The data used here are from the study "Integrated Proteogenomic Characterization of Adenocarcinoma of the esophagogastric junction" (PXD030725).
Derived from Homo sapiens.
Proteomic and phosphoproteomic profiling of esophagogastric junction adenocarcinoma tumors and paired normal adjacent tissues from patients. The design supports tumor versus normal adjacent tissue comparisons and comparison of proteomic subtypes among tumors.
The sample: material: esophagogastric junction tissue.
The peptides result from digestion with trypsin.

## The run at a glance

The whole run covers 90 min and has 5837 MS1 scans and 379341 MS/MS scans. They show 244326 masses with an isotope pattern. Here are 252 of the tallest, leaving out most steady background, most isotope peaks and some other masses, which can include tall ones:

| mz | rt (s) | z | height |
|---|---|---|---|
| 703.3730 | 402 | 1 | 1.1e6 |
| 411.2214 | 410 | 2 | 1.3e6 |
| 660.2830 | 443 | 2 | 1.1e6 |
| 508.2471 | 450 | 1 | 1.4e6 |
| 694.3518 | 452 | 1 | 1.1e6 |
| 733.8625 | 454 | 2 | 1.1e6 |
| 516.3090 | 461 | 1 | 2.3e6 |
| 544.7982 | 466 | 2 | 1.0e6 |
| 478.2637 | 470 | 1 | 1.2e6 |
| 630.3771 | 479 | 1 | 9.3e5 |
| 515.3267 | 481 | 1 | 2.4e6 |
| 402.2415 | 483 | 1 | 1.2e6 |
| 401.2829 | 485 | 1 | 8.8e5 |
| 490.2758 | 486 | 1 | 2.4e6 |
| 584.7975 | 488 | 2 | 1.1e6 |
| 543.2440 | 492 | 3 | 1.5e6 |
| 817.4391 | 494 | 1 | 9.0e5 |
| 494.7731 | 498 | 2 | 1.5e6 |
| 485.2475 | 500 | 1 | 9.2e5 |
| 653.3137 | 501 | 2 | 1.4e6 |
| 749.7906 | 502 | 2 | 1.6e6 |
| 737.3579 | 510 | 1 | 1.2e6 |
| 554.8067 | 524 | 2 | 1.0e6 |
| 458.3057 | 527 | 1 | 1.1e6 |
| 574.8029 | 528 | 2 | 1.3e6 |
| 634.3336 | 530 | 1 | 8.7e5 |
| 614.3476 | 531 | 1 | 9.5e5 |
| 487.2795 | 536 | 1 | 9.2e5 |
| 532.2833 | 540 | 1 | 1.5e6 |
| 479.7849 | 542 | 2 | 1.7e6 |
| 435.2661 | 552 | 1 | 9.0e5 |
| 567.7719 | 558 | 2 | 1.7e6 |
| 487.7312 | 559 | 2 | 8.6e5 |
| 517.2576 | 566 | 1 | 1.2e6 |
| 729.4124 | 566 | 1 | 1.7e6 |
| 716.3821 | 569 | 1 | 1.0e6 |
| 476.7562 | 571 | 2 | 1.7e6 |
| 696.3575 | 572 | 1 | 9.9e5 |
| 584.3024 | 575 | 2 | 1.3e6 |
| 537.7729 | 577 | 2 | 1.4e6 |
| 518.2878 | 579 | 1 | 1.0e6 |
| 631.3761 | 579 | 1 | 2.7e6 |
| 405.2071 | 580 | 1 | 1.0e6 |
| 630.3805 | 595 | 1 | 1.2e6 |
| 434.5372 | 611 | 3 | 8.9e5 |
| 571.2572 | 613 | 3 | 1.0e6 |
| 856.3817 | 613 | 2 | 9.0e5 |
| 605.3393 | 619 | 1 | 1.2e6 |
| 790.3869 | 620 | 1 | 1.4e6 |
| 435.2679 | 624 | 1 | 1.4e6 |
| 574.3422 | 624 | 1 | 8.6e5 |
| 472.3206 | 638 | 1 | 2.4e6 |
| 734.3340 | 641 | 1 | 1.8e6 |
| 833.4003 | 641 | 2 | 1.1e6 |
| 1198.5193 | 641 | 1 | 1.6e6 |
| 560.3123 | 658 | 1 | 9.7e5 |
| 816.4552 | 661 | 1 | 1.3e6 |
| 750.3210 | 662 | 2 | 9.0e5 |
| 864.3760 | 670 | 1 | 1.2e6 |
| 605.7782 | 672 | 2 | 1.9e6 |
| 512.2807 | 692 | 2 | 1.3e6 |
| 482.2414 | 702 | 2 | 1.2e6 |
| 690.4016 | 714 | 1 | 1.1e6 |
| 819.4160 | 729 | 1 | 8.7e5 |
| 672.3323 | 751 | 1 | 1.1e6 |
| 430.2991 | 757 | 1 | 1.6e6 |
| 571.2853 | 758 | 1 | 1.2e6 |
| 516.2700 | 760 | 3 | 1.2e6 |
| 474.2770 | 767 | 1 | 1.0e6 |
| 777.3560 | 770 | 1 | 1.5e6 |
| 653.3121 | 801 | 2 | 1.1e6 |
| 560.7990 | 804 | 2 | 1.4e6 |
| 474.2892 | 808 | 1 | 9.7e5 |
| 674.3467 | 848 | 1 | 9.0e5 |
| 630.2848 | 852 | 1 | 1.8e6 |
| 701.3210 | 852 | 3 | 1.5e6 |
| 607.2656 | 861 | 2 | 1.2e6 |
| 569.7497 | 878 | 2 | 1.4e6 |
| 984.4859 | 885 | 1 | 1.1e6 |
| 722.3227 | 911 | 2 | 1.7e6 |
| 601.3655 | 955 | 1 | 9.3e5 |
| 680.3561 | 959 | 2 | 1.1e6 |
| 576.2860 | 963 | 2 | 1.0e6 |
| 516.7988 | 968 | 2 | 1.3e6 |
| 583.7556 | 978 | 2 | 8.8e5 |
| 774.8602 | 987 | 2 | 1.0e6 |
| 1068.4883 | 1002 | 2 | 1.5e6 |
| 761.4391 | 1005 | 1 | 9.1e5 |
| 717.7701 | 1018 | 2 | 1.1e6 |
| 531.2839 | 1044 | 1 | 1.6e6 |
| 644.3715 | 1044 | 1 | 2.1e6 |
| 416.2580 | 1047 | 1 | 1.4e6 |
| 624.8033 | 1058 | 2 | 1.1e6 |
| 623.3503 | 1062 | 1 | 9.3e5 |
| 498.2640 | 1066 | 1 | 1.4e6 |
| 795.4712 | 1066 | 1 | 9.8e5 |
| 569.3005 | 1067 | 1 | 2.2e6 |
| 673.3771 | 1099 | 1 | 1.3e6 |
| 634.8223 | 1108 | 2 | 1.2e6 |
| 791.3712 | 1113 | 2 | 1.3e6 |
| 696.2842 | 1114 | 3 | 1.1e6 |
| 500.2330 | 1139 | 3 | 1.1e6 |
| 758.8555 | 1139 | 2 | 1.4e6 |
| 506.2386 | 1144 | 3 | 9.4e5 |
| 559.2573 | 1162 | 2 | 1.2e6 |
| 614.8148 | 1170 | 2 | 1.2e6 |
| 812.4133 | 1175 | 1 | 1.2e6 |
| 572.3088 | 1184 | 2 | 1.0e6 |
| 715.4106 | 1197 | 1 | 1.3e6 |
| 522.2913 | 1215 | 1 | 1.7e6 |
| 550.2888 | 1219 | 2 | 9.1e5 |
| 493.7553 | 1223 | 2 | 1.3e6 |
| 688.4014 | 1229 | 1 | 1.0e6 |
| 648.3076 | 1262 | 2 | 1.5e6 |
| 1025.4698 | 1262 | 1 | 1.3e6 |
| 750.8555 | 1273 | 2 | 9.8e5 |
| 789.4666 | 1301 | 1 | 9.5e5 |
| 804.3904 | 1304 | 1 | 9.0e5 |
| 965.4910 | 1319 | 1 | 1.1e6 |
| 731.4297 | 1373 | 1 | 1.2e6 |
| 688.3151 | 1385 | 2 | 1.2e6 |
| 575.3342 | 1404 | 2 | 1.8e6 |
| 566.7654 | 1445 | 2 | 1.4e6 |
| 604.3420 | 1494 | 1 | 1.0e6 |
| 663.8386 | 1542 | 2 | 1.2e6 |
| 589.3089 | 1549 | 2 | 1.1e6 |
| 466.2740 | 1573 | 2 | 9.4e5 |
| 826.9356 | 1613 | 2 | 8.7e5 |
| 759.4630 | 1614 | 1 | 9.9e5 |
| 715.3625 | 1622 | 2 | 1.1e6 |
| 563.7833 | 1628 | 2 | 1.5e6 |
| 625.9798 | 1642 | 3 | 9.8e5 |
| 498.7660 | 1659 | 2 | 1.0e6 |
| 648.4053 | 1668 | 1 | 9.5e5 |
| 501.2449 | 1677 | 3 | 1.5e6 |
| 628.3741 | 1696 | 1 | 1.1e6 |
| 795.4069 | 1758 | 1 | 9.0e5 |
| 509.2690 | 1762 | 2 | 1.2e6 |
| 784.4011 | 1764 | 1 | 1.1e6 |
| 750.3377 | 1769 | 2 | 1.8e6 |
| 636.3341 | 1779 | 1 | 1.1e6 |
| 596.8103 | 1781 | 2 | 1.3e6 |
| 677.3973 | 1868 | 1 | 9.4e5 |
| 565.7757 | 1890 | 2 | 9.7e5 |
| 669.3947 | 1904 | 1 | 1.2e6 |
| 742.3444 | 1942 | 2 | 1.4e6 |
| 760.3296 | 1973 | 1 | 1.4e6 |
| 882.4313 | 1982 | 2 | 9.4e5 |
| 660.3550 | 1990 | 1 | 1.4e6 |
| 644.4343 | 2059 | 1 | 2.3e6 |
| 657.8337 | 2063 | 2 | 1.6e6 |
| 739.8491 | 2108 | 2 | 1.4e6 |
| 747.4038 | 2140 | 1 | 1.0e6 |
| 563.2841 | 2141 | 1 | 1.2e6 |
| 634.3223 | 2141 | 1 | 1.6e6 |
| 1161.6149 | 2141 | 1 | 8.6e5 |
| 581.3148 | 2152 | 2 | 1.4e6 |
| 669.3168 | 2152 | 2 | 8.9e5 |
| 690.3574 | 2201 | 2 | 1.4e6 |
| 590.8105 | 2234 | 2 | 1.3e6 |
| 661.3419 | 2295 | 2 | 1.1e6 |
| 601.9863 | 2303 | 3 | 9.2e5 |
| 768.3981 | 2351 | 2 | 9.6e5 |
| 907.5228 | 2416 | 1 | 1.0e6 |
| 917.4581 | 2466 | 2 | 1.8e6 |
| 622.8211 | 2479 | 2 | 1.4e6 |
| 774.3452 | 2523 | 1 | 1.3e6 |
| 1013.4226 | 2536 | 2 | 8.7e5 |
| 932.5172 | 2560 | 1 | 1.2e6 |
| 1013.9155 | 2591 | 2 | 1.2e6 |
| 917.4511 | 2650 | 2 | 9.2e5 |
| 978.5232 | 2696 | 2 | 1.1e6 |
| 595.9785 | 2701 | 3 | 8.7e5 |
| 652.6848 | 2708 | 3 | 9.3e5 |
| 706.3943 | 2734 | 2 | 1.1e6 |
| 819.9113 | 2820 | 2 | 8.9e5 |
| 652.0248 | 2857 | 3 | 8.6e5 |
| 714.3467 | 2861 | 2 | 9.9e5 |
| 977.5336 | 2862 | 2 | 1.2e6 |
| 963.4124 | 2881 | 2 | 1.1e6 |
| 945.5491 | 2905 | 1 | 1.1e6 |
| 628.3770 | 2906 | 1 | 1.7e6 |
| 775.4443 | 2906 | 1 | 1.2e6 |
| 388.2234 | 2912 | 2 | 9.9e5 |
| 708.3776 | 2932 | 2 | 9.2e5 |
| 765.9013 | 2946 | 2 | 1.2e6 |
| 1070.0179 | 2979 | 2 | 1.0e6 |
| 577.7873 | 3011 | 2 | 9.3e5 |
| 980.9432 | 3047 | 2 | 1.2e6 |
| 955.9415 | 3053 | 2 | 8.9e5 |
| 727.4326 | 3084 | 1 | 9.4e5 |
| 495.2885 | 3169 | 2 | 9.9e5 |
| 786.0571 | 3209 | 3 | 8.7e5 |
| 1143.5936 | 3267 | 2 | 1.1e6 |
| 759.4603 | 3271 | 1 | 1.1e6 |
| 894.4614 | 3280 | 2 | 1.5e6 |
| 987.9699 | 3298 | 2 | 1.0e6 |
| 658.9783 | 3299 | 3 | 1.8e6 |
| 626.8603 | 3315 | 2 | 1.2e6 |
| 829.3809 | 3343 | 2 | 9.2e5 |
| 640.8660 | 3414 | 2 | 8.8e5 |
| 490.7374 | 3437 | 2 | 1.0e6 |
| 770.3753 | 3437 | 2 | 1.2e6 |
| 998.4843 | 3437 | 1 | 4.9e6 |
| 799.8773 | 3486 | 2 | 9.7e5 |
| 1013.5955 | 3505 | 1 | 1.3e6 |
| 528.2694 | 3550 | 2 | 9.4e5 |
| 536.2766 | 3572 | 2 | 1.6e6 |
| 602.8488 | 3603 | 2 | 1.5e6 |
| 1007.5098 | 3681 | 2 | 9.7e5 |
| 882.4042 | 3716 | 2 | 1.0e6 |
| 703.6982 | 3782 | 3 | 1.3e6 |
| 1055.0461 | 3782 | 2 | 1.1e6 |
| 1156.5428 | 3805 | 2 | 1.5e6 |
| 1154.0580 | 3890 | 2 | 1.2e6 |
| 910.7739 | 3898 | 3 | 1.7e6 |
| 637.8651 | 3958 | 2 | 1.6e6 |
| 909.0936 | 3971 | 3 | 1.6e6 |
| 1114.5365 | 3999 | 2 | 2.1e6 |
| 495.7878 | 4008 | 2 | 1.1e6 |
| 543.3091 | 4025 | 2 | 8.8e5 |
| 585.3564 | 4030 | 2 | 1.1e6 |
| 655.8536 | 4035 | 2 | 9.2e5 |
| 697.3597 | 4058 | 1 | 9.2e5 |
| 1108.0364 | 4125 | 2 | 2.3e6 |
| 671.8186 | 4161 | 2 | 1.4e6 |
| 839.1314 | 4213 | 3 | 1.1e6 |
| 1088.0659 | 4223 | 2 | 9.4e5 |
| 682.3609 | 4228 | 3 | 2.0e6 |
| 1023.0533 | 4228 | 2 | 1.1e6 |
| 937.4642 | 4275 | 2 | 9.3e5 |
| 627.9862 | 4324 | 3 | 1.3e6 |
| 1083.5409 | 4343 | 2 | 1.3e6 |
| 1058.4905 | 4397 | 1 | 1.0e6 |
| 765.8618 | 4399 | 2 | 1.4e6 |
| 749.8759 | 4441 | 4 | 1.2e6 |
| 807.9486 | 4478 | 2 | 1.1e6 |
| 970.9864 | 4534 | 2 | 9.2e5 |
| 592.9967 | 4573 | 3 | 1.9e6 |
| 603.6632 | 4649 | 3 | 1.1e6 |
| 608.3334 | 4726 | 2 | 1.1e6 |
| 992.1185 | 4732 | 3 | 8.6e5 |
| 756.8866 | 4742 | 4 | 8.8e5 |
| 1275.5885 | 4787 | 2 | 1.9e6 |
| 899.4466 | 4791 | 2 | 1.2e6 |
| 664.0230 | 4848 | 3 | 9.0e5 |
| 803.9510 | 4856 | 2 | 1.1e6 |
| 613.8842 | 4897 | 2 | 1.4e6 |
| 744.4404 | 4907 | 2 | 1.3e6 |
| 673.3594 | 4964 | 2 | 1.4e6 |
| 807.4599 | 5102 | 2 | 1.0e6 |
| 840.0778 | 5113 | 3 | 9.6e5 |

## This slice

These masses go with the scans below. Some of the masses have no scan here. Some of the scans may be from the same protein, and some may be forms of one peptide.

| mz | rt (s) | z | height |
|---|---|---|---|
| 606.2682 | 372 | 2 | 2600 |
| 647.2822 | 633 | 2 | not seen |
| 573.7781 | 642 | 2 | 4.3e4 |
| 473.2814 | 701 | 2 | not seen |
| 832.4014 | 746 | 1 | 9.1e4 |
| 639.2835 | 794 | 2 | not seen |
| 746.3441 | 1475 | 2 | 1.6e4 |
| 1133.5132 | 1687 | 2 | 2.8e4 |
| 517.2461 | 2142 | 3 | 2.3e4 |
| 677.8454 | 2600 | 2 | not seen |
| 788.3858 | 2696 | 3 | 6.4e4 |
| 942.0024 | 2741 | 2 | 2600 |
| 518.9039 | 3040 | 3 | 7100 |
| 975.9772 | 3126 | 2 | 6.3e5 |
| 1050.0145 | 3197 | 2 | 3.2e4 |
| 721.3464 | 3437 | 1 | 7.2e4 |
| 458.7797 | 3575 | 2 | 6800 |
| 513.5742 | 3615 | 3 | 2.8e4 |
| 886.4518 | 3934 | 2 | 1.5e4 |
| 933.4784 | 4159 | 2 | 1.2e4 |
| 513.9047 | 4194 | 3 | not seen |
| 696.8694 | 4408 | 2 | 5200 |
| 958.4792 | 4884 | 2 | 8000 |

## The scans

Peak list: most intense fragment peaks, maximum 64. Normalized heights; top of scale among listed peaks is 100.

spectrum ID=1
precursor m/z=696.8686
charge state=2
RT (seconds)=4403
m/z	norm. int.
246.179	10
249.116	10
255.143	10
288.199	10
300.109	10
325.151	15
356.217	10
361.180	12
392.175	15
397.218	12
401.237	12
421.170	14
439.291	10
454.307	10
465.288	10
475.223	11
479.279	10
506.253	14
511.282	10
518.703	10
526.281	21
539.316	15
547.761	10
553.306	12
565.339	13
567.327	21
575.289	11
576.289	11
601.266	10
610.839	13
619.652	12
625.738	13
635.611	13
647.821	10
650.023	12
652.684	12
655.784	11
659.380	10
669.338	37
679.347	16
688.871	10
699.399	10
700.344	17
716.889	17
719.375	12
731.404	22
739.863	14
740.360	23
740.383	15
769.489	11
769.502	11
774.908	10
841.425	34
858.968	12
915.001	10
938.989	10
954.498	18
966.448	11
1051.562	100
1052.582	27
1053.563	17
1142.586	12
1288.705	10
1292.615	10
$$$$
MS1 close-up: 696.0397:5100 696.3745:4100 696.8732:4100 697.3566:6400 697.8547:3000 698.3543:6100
Ranking:
1) NINPLTAMSYLR (confidence 99%)
Source protein: BLOC-2 complex member HPS3 (HPS3, Q969F9)
Fragment annotation: y2 288.20; b3-NH3 325.15; y9++ 526.28; y5 669.34; y6 740.38; y7 841.43; y8 954.50; y9 1051.56

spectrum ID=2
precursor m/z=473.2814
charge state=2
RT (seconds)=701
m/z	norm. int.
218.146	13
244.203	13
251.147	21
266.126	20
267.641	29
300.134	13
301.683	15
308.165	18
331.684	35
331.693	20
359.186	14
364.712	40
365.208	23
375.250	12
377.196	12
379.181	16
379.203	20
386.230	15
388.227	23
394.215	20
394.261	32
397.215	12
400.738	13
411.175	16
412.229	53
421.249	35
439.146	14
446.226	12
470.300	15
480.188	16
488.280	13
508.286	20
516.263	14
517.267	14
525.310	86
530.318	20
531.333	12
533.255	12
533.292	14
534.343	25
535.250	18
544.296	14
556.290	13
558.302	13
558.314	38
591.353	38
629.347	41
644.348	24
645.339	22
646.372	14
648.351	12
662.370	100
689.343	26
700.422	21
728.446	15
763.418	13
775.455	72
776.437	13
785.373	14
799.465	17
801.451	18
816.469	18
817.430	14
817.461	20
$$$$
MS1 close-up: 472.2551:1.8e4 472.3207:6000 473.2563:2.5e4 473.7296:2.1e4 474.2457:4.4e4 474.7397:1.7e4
Ranking:
1) GILHIGHAK (confidence 99%)
Source protein: Glutamine--tRNA ligase (QARS1, P47897)
Fragment annotation: y2 218.15; y6++ 331.69; b7++ 364.71; y7++ 388.23; y4-H2O 394.22; y4 412.23; b4 421.25; y5-NH3 508.29; y5 525.31; b5 534.34; b6 591.35; y6-NH3 645.34; y6 662.37; y7 775.46; b8 799.47

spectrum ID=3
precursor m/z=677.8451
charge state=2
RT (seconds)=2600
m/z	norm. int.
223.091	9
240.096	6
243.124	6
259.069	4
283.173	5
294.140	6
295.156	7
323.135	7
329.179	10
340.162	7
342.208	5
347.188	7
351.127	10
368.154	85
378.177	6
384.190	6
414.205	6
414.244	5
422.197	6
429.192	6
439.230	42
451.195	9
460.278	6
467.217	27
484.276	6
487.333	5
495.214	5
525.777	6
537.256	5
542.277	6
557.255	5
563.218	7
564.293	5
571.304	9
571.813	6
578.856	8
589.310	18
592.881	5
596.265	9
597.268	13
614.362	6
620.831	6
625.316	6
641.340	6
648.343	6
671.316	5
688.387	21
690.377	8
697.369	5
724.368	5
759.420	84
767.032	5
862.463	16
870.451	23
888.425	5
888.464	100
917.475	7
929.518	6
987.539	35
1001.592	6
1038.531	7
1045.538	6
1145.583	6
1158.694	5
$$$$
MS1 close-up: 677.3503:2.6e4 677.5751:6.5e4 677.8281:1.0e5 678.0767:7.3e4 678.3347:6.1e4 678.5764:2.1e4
Ranking:
1) [-17.0265]-QQQVEAVELEAK (confidence 99%)
Source protein: Kinectin (KTN1, Q86UP2)
Fragment annotation: b2 240.10; y3-H2O 329.18; a3 340.16; y3 347.19; b3-NH3 351.13; b3 368.15; a4 439.23; y4 460.28; b4 467.22; y5-H2O 571.30; y5 589.31; b5 596.27; y6 688.39; y7 759.42; y8-H2O 870.45; y8 888.46; y9 987.54

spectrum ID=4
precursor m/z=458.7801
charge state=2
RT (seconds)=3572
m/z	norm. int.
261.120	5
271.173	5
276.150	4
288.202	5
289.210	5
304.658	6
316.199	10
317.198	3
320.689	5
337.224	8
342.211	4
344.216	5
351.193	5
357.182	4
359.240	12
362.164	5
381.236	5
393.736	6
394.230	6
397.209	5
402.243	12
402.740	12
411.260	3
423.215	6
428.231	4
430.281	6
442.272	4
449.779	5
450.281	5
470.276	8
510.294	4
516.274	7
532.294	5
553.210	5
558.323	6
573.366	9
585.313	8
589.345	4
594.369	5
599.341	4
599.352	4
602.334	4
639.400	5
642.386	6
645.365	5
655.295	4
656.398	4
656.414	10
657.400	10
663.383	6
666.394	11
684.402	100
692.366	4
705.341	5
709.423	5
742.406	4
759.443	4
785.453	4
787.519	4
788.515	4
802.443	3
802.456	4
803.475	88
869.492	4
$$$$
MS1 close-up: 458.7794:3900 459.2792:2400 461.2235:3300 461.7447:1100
Ranking:
1) LFT[-18.0106]LTALR (confidence 80%)
2) LFTLT[-18.0106]ALR (confidence 10%)
Positional isomers that this scan does not fully resolve.
Source protein: Glutamine--tRNA ligase (QARS1, P47897)
Fragment annotation, assuming the first: y2-NH3 271.17; y2 288.20; a3 316.20; y3-NH3 342.21; y3 359.24; y7-NH3++ 393.74; y7++ 402.24; y4-H2O 442.27; precursor-H2O++ 449.78; precursor-H2O++ iso1 450.28; b5 558.32; y5 573.37; y6 656.41; y7-H2O 785.45; y7 803.48

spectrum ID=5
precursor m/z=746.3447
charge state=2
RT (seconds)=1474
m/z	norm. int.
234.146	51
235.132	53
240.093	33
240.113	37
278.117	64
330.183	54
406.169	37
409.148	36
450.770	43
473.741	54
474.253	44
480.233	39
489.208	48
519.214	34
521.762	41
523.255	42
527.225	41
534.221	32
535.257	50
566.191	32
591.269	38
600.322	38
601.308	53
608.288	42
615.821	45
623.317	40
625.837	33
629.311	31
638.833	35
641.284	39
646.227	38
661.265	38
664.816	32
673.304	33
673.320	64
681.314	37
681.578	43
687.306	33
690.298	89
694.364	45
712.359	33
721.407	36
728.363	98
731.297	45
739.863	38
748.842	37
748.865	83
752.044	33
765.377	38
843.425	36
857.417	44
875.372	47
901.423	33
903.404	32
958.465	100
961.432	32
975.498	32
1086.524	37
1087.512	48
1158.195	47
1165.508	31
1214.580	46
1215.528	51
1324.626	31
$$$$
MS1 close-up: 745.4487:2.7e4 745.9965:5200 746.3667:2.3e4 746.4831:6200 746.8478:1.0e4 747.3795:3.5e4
Ranking:
1) IHVSYQETQQMQ (confidence 99%)
Source protein: Kinectin (KTN1, Q86UP2)
Fragment annotation: y2 278.12; b9-NH3++ 535.26; b5 600.32; b11++ 673.32; b7 857.42; b8 958.47; b9 1086.52; b10 1214.58

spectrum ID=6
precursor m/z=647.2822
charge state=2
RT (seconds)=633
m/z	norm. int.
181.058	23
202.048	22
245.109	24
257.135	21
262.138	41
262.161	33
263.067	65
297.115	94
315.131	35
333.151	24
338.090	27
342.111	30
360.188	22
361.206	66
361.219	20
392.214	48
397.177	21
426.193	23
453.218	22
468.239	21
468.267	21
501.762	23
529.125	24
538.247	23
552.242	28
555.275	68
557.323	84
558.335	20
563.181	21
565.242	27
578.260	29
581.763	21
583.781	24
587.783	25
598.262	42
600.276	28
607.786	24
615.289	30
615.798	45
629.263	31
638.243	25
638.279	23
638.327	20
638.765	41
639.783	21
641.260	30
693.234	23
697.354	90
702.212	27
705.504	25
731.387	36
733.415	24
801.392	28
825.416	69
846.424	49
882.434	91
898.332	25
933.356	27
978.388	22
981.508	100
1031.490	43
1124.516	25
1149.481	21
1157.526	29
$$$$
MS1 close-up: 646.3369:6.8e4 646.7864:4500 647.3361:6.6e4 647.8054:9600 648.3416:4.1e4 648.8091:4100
Ranking:
1) M[+15.9949]DNADSSPVVDK (confidence 99%)
Source protein: Kinectin (KTN1, Q86UP2)
Fragment annotation: y2-NH3 245.11; y2 262.14; b2 263.07; y3 361.21; y5 557.32; b5 563.18; y11-NH3++ 565.24; precursor-H2O++ 638.28; precursor-NH3++ 638.77; y7 731.39; y8 846.42; b9 933.36; y10 1031.49

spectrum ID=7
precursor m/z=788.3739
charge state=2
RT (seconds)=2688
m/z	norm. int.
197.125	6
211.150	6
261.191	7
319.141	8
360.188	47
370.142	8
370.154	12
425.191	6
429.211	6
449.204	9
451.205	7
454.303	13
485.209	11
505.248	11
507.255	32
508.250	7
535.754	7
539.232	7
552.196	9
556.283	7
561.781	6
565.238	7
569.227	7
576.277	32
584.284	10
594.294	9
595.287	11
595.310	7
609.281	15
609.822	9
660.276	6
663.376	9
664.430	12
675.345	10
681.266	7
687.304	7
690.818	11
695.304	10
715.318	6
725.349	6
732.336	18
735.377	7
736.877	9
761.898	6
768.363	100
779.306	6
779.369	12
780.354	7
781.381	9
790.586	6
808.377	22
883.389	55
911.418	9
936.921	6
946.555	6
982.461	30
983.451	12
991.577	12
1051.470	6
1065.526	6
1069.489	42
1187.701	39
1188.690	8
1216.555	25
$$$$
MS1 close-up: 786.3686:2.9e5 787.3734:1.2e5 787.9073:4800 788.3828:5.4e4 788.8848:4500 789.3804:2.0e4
Ranking:
1) [+26.0157]-LGYFSVDPDSHQGK (confidence 85%)
Source protein: Glutamine--tRNA ligase (QARS1, P47897)
Fragment annotation: b2 197.13; b3 360.19; int(FSVD) 449.20; b4 507.26; y5 556.28; int(PDSHQ) 565.24; b5-H2O 576.28; b5 594.29; b6-H2O 675.35; b13++ 715.32; y7 768.36; precursor-H2O++ 779.37; b7 808.38; y8 883.39; y9 982.46; y10-H2O 1051.47; y10 1069.49; y11 1216.56

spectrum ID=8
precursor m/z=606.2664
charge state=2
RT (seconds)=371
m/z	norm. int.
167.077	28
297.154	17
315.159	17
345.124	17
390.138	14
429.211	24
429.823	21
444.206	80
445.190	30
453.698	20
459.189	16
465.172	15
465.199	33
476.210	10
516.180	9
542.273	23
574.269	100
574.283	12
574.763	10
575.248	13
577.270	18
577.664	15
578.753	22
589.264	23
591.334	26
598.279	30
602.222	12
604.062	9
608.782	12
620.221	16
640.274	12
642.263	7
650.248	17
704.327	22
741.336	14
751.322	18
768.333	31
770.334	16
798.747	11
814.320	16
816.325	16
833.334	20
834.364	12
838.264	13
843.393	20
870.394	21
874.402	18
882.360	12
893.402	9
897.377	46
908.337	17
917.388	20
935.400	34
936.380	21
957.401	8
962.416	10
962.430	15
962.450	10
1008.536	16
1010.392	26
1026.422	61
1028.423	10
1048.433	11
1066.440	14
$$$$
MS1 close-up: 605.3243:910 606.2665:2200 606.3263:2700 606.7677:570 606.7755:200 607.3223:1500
Ranking:
1) GKEEQM[+15.9949]NTMK (confidence 85%)
2) GKEEQMNTM[+15.9949]K (confidence 10%)
Positional isomers that this scan does not fully resolve.
Source protein: Kinectin (KTN1, Q86UP2)
Fragment annotation, assuming the first: b3-H2O 297.15; b3 315.16; b4 444.21; b8-NH3++ 459.19; y4-NH3 476.21; precursor-CH4SO++ 574.27; y5 640.27; y6 768.33; b7-NH3 816.33; b7 833.33; b8-CH4SO 870.39; y7 897.38; y8-CH4SO 962.42; y8 1026.42

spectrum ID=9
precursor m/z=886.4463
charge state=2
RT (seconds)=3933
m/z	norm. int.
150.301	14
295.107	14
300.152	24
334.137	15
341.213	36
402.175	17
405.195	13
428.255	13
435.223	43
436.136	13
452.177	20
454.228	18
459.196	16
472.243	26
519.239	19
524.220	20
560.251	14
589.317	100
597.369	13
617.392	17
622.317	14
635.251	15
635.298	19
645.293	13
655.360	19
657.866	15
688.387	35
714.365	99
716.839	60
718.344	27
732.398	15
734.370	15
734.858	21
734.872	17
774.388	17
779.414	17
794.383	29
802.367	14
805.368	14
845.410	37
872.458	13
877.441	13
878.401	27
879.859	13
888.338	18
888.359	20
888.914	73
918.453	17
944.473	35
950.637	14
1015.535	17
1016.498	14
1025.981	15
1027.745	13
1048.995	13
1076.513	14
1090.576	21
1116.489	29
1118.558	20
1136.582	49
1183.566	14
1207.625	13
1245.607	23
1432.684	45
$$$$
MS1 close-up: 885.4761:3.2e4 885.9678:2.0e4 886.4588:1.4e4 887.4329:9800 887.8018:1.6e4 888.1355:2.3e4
Ranking:
1) LAYSEAGDYLVAIEEK isolated at M+1 (confidence 65%)
Source protein: BLOC-2 complex member HPS3 (HPS3, Q969F9), if the peptide is right
Fragment annotation: y3 405.20; b4 435.22; y5 589.32; b6 635.30; y6 688.39; y10-H2O 1118.56; y10 1136.58; y11 1207.63

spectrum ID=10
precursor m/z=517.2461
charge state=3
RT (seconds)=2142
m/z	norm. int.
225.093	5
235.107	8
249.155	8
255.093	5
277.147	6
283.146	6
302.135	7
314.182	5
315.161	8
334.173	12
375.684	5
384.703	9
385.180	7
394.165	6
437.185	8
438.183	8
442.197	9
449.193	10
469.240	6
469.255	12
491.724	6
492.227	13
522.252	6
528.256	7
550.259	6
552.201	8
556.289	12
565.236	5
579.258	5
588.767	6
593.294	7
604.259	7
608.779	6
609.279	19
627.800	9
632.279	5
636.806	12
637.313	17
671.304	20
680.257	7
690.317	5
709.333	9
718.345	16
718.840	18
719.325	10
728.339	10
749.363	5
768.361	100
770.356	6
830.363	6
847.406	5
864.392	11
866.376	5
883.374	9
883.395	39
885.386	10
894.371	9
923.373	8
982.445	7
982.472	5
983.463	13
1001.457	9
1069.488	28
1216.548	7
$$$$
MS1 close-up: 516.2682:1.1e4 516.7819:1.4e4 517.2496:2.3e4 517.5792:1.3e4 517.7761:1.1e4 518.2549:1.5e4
Relative to scan 7, this peptide measures about 26.02 Da lighter. Shared peaks include that scan's y5, y7, y8, y9, y10 and y11. Shifted by that mass: scan 7's b3 to 334.17.
Ranking:
1) LGYFSVDPDSHQGK (confidence 99%)
Source protein: Glutamine--tRNA ligase (QARS1, P47897)
Fragment annotation: int(FS) 235.11; int(SVD) 302.14; y3-H2O 314.18; y3-NH3 315.16; b3 334.17; y7-H2O++ 375.68; y8++ 442.20; y4 469.26; y9++ 491.72; b5-H2O 550.26; y5 556.29; int(PDSHQ) 565.24; y11++ 608.78; y6 671.30; y12++ 690.32; y7 768.36; y8-NH3 866.38; y8 883.40; y9 982.47; y10 1069.49; y11 1216.55

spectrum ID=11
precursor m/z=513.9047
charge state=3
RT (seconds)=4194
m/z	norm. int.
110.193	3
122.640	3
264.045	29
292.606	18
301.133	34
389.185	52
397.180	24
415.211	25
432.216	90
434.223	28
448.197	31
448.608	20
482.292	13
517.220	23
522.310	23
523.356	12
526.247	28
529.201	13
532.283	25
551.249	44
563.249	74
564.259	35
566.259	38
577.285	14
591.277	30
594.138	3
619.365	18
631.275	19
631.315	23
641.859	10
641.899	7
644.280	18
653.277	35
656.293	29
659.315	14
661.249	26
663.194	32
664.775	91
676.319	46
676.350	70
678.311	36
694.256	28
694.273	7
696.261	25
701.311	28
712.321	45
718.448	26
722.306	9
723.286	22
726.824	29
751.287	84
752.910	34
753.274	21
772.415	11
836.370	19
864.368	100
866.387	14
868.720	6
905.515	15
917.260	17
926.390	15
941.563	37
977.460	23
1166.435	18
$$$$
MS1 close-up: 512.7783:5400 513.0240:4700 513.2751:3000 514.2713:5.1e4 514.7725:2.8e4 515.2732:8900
Ranking:
1) YHFN[+0.9840]MGLLMGEAR (confidence 95%)
Source protein: Glutamine--tRNA ligase (QARS1, P47897)
Fragment annotation: b2 301.13; y8-NH3++ 415.21; y4 432.22; b3 448.20; y6-NH3 659.32; y6 676.35; b5 694.27; b6 751.29; y7-NH3 772.42; b7 864.37; b8 977.46

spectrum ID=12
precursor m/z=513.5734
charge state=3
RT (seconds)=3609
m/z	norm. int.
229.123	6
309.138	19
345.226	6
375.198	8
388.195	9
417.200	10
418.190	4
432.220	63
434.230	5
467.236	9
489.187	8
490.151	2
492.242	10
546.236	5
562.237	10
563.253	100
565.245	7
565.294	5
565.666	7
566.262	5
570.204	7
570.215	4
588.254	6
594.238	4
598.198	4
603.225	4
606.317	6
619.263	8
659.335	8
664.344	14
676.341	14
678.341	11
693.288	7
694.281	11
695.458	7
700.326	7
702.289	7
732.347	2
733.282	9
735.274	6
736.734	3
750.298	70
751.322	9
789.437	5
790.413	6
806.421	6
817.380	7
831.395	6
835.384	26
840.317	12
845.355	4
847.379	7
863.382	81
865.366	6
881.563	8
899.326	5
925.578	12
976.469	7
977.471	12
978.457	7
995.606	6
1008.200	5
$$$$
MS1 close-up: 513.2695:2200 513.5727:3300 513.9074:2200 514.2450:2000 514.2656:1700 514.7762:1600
Against scan 11, this peptide measures about 0.99 Da lighter. Shared peaks include that scan's y4 and y6. Moved by the same mass: that scan's b5 to 693.29, b6 to 750.30, b7 to 863.38, b8 to 976.47.
Ranking:
1) YHFNMGLLMGEAR (confidence 99%)
Source protein: Glutamine--tRNA ligase (QARS1, P47897)
Fragment annotation: y3 375.20; y4 432.22; y5-NH3 546.24; b4 562.24; y5 563.25; y6 676.34; b5 693.29; b6-NH3 733.28; b6 750.30; y7 789.44; a7 835.38; b7 863.38; b8 976.47

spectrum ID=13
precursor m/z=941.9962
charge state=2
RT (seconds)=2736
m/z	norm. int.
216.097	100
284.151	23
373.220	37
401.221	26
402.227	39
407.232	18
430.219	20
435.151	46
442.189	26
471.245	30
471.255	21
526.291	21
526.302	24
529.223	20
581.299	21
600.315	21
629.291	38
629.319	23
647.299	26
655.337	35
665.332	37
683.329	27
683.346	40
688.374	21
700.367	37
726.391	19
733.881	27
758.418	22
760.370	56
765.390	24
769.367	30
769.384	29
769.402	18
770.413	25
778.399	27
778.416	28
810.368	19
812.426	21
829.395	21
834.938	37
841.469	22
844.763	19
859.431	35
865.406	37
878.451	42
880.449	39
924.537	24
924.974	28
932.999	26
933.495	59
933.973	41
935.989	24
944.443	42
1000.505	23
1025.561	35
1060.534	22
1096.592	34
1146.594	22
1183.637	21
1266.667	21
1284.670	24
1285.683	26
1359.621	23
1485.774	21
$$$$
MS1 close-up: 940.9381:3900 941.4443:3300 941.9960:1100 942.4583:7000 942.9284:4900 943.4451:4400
Ranking:
1) SQIAAQTSASVLAEELHK (confidence 99%)
Source protein: Kinectin (KTN1, Q86UP2)
Fragment annotation: b2 216.10; b5 471.26; y4 526.30; b6-H2O 581.30; y5 655.34; b7-NH3 683.33; b7 700.37; y6 726.39; y14-NH3++ 733.88; b8-H2O 769.38; y15-NH3++ 769.40; precursor-H2O++ 933.00; precursor-NH3++ 933.50; y9 1025.56; y10 1096.59; y11 1183.64; y12-H2O 1266.67; y12 1284.67; y12 iso1 1285.68

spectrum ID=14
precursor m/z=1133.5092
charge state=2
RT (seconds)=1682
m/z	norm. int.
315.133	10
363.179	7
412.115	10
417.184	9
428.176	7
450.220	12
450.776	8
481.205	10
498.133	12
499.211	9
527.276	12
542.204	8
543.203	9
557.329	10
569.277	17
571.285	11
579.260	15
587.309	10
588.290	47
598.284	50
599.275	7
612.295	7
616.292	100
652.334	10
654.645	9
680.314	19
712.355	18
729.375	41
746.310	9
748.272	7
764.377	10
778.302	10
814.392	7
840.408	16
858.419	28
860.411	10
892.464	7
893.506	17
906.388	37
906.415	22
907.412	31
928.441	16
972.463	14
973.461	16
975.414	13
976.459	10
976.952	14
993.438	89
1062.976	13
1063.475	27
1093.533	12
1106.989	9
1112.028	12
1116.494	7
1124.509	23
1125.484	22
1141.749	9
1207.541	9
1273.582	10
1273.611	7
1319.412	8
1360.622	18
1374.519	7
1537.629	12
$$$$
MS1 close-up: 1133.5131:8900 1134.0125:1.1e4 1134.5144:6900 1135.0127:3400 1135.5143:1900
Ranking:
1) AAGDTTVIENSDVSPETESSEK (confidence 99%)
Source protein: Kinectin (KTN1, Q86UP2)
Fragment annotation: b4 315.13; y4 450.22; b6-H2O 499.21; y5 579.26; b7-H2O 598.28; b7 616.29; y6 680.31; b8 729.38; b9-H2O 840.41; b9 858.42; y8 906.42; b10 972.46; b10 iso1 973.46; y9-H2O 975.41; y18++ 976.46; y18++ iso1 976.95; y9 993.44; precursor-H2O++ 1124.51; y11 1207.54; b13 1273.58; b14 1360.62; y14 1537.63

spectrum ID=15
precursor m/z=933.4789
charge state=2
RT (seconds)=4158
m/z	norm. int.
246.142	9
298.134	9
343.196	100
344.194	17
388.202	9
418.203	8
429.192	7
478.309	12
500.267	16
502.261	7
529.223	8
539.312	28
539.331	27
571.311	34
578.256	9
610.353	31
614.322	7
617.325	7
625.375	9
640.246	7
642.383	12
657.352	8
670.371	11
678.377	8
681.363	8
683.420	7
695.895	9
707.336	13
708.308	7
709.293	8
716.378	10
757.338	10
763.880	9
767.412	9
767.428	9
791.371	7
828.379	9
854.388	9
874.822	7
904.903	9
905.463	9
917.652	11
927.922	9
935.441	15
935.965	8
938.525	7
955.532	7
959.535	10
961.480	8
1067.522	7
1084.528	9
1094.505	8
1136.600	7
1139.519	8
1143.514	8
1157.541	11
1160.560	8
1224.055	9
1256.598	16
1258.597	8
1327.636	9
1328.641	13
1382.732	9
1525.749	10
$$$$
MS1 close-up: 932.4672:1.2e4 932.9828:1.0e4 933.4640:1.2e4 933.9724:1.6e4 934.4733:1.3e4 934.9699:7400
Ranking:
1) LSDALAVEDDQVAPVPLN (confidence 99%)
Source protein: Kinectin (KTN1, Q86UP2)
Fragment annotation: y2 246.14; b3-H2O 298.13; y3 343.20; b5 500.27; y5 539.31; b6 571.31; y6 610.35; a7 642.38; b7 670.37; y10 1067.52; b11-H2O 1139.52; b11 1157.54; b12 1256.60; b13 1327.64; b13 iso1 1328.64

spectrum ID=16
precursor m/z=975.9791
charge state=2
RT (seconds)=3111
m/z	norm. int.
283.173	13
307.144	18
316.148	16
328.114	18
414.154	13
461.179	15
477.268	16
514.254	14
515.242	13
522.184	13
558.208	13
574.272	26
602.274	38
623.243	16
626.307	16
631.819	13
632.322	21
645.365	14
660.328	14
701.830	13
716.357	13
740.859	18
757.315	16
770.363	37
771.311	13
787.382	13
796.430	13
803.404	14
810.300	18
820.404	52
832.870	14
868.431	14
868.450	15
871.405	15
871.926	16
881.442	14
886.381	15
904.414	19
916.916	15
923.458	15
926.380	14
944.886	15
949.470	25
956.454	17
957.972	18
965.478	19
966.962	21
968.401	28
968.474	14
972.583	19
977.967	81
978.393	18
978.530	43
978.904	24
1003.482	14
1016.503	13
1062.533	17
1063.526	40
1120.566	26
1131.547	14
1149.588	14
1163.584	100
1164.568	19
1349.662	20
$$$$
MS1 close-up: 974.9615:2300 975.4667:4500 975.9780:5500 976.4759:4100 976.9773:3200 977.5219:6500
Ranking:
1) SEQSGLSVTLESTGLADEK (confidence 90%)
Source protein: BLOC-2 complex member HPS3 (HPS3, Q969F9)
Fragment annotation: b3-NH3 328.11; b4-H2O 414.15; b6 602.27; y12++ 631.82; y6 632.32; y7-NH3 716.36; b8-H2O 770.36; y8 820.40; b9-H2O 871.41; y18-H2O++ 923.46; precursor-H2O++ 966.96; y10 1062.53; b11 1131.55; y11 1163.58; y13 1349.66

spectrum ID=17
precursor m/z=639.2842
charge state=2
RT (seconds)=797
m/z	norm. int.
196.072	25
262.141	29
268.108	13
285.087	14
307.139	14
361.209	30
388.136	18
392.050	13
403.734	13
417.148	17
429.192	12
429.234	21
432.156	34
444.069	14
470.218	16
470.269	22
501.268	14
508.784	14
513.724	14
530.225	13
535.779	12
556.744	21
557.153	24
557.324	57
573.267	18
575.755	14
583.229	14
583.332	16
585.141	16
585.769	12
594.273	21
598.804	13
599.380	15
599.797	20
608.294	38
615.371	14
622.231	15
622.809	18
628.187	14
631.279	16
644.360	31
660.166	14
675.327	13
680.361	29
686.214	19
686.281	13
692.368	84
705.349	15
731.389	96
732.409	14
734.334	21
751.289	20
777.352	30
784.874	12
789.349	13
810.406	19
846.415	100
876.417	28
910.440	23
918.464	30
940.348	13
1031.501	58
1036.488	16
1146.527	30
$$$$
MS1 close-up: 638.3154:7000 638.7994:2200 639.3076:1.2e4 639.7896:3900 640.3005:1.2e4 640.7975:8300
Against scan 6, the neutral mass is about 16.00 Da lighter. Recurring here: that scan's y2, y3, y5, y7, y8 and y10.
Ranking:
1) MDNADSSPVVDK (confidence 99%)
Source protein: Kinectin (KTN1, Q86UP2)
Fragment annotation: y2 262.14; y3 361.21; b4 432.16; y5 557.32; y6 644.36; y7 731.39; y8 846.42; y10 1031.50; y11 1146.53

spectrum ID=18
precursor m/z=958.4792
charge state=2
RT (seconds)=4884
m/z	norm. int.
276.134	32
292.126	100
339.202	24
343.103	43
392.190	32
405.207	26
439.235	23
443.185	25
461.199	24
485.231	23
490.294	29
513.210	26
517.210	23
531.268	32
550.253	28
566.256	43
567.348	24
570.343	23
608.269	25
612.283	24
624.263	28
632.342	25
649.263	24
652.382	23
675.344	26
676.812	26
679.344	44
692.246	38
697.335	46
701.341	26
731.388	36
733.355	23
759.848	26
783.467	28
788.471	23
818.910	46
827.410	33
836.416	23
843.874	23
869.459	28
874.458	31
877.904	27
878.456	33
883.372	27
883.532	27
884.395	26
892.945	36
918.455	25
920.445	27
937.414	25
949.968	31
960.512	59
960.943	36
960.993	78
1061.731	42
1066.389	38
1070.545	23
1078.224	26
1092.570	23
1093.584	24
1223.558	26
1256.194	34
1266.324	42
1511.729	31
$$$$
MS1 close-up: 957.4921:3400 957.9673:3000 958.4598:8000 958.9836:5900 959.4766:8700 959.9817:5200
Ranking:
1) YQIINEEFSLLDFER (confidence 90%)
Source protein: BLOC-2 complex member HPS3 (HPS3, Q969F9)
Fragment annotation: b2 292.13; b3 405.21; y4 566.26; b5 632.34; y5 679.34; precursor-NH3++ 949.97; y12 1511.73

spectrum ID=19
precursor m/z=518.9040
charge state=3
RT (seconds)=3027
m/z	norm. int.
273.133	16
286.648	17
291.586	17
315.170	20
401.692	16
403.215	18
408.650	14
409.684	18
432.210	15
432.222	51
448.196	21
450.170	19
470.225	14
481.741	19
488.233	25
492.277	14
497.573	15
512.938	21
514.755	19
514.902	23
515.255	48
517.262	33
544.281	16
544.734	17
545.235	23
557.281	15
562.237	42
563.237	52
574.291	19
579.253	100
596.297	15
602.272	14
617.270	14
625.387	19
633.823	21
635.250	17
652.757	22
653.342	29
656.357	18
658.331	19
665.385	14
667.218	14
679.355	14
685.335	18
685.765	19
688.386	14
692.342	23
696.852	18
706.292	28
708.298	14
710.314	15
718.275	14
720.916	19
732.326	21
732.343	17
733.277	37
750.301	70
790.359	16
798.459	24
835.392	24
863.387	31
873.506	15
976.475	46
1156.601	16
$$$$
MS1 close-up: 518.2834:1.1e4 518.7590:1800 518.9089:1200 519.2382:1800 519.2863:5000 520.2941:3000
Against scan 12, the neutral mass is about 15.99 Da heavier. Shared peaks include scan 12's b4, b6, b7, b8 and y4. Shifted by that mass: that scan's y5 to 579.25, y6 to 692.34.
Ranking:
1) YHFNMGLLM[+15.9949]GEAR (confidence 99%)
Source protein: Glutamine--tRNA ligase (QARS1, P47897)
Fragment annotation: a2 273.13; y7++ 403.22; y4 432.22; b3 448.20; y9-H2O++ 488.23; y5-CH4SO 515.26; b4 562.24; y5 579.25; y6 692.34; b6-NH3 733.28; b6 750.30; a7 835.39; b7 863.39; b8 976.48

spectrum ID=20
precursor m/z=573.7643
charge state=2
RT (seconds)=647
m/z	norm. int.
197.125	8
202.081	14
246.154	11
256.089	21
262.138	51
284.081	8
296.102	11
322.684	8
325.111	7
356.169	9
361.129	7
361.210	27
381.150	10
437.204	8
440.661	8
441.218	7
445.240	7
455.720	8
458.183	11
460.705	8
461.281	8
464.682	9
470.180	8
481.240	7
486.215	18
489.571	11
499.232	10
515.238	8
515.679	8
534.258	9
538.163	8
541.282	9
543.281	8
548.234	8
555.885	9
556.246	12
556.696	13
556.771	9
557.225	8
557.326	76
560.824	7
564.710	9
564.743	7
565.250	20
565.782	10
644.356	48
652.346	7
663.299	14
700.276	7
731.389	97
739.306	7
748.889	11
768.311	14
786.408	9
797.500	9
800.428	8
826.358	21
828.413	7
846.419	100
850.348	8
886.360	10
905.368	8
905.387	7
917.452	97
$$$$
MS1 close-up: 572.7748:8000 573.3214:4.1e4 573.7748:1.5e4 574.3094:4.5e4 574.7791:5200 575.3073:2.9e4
Compared with scan 17, the neutral mass is about 131.04 Da lighter. The peaks in common include that scan's y2, y3, y5, y6, y7 and y8.
Ranking:
1) DNADSSPVVDK (confidence 99%)
Source protein: Kinectin (KTN1, Q86UP2)
Fragment annotation: a2 202.08; y2 262.14; b3-NH3 284.08; y6++ 322.68; y3 361.21; y5 557.33; precursor-NH3++ 565.25; y6 644.36; y7 731.39; b8-H2O 768.31; y8-H2O 828.41; y8 846.42; y9 917.45

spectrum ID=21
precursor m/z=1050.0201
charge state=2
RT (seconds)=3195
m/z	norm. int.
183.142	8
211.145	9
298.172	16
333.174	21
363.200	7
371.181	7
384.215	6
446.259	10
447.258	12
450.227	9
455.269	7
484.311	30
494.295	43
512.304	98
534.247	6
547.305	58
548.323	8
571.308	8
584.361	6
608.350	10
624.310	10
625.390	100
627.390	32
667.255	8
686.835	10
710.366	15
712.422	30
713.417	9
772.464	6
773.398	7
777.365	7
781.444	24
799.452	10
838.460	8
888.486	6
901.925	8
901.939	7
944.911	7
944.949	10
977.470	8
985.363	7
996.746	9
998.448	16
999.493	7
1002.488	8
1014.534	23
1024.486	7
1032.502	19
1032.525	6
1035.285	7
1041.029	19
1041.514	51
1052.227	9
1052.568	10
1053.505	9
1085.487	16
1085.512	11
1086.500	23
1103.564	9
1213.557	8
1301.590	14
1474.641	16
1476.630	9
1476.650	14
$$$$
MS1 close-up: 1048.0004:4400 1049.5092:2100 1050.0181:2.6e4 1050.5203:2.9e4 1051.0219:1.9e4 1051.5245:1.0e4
Ranking:
1) PLSTLISSSQSC[+57.0215]QYTLDAK (confidence 90%)
Source protein: Apolipoprotein B-100 (APOB, P04114)
Fragment annotation: b2 211.15; b3 298.17; y3 333.17; y4 446.26; a5 484.31; b5-H2O 494.30; b5 512.30; y9-H2O++ 534.25; y5 547.31; b6 625.39; y6 710.37; b7 712.42; b8-H2O 781.44; b8 799.45; y17++ 944.95; y8 998.45; b10 1014.53; precursor-H2O++ 1041.03; precursor-NH3++ 1041.51; y9 1085.49; y10 1213.56; y13 1474.64

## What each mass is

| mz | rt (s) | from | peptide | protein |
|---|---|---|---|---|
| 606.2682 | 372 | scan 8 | GKEEQM[+15.9949]NTMK (site uncertain) | KTN1 |
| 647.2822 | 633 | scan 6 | M[+15.9949]DNADSSPVVDK | KTN1 |
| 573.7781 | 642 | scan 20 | DNADSSPVVDK | KTN1 |
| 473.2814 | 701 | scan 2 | GILHIGHAK | QARS1 |
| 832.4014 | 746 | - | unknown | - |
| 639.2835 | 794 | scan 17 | MDNADSSPVVDK | KTN1 |
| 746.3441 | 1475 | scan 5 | IHVSYQETQQMQ | KTN1 |
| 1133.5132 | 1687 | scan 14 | AAGDTTVIENSDVSPETESSEK | KTN1 |
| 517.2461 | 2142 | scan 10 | LGYFSVDPDSHQGK | QARS1 |
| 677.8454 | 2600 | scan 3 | [-17.0265]-QQQVEAVELEAK | KTN1 |
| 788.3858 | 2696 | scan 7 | [+26.0157]-LGYFSVDPDSHQGK | QARS1 |
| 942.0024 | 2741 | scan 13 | SQIAAQTSASVLAEELHK | KTN1 |
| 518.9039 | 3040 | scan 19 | YHFNMGLLM[+15.9949]GEAR | QARS1 |
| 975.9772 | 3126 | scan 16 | SEQSGLSVTLESTGLADEK | HPS3 |
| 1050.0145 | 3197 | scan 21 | PLSTLISSSQSC[+57.0215]QYTLDAK | APOB |
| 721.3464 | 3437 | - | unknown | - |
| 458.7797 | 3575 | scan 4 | LFT[-18.0106]LTALR (site uncertain) | QARS1 |
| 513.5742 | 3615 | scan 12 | YHFNMGLLMGEAR | QARS1 |
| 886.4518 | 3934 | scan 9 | LAYSEAGDYLVAIEEK isolated at M+1 (uncertain) | HPS3, if the peptide is right |
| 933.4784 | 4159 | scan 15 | LSDALAVEDDQVAPVPLN | KTN1 |
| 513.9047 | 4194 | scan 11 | YHFN[+0.9840]MGLLMGEAR | QARS1 |
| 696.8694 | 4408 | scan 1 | NINPLTAMSYLR | HPS3 |
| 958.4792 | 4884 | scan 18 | YQIINEEFSLLDFER | HPS3 |

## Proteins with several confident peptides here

- Scans 1, 16 and 18: 3 peptides of BLOC-2 complex member HPS3 (HPS3, Q969F9). These scans cover residues 163-177, 265-283 and 653-664 of its 1004 residues. Scan 9 may belong here too.
- Scans 2, 4, 7, 10, 11, 12 and 19: 4 peptides of Glutamine--tRNA ligase (QARS1, P47897). These scans cover residues 142-154, 274-282, 516-523 and 746-759 of its 775 residues.
- Scans 3, 5, 6, 8, 13, 14, 15, 17 and 20: 8 peptides of Kinectin (KTN1, Q86UP2). These scans cover residues 86-103, 237-248, 394-405, 590-607, 871-880, 1062-1073 and 1300-1321 of its 1357 residues.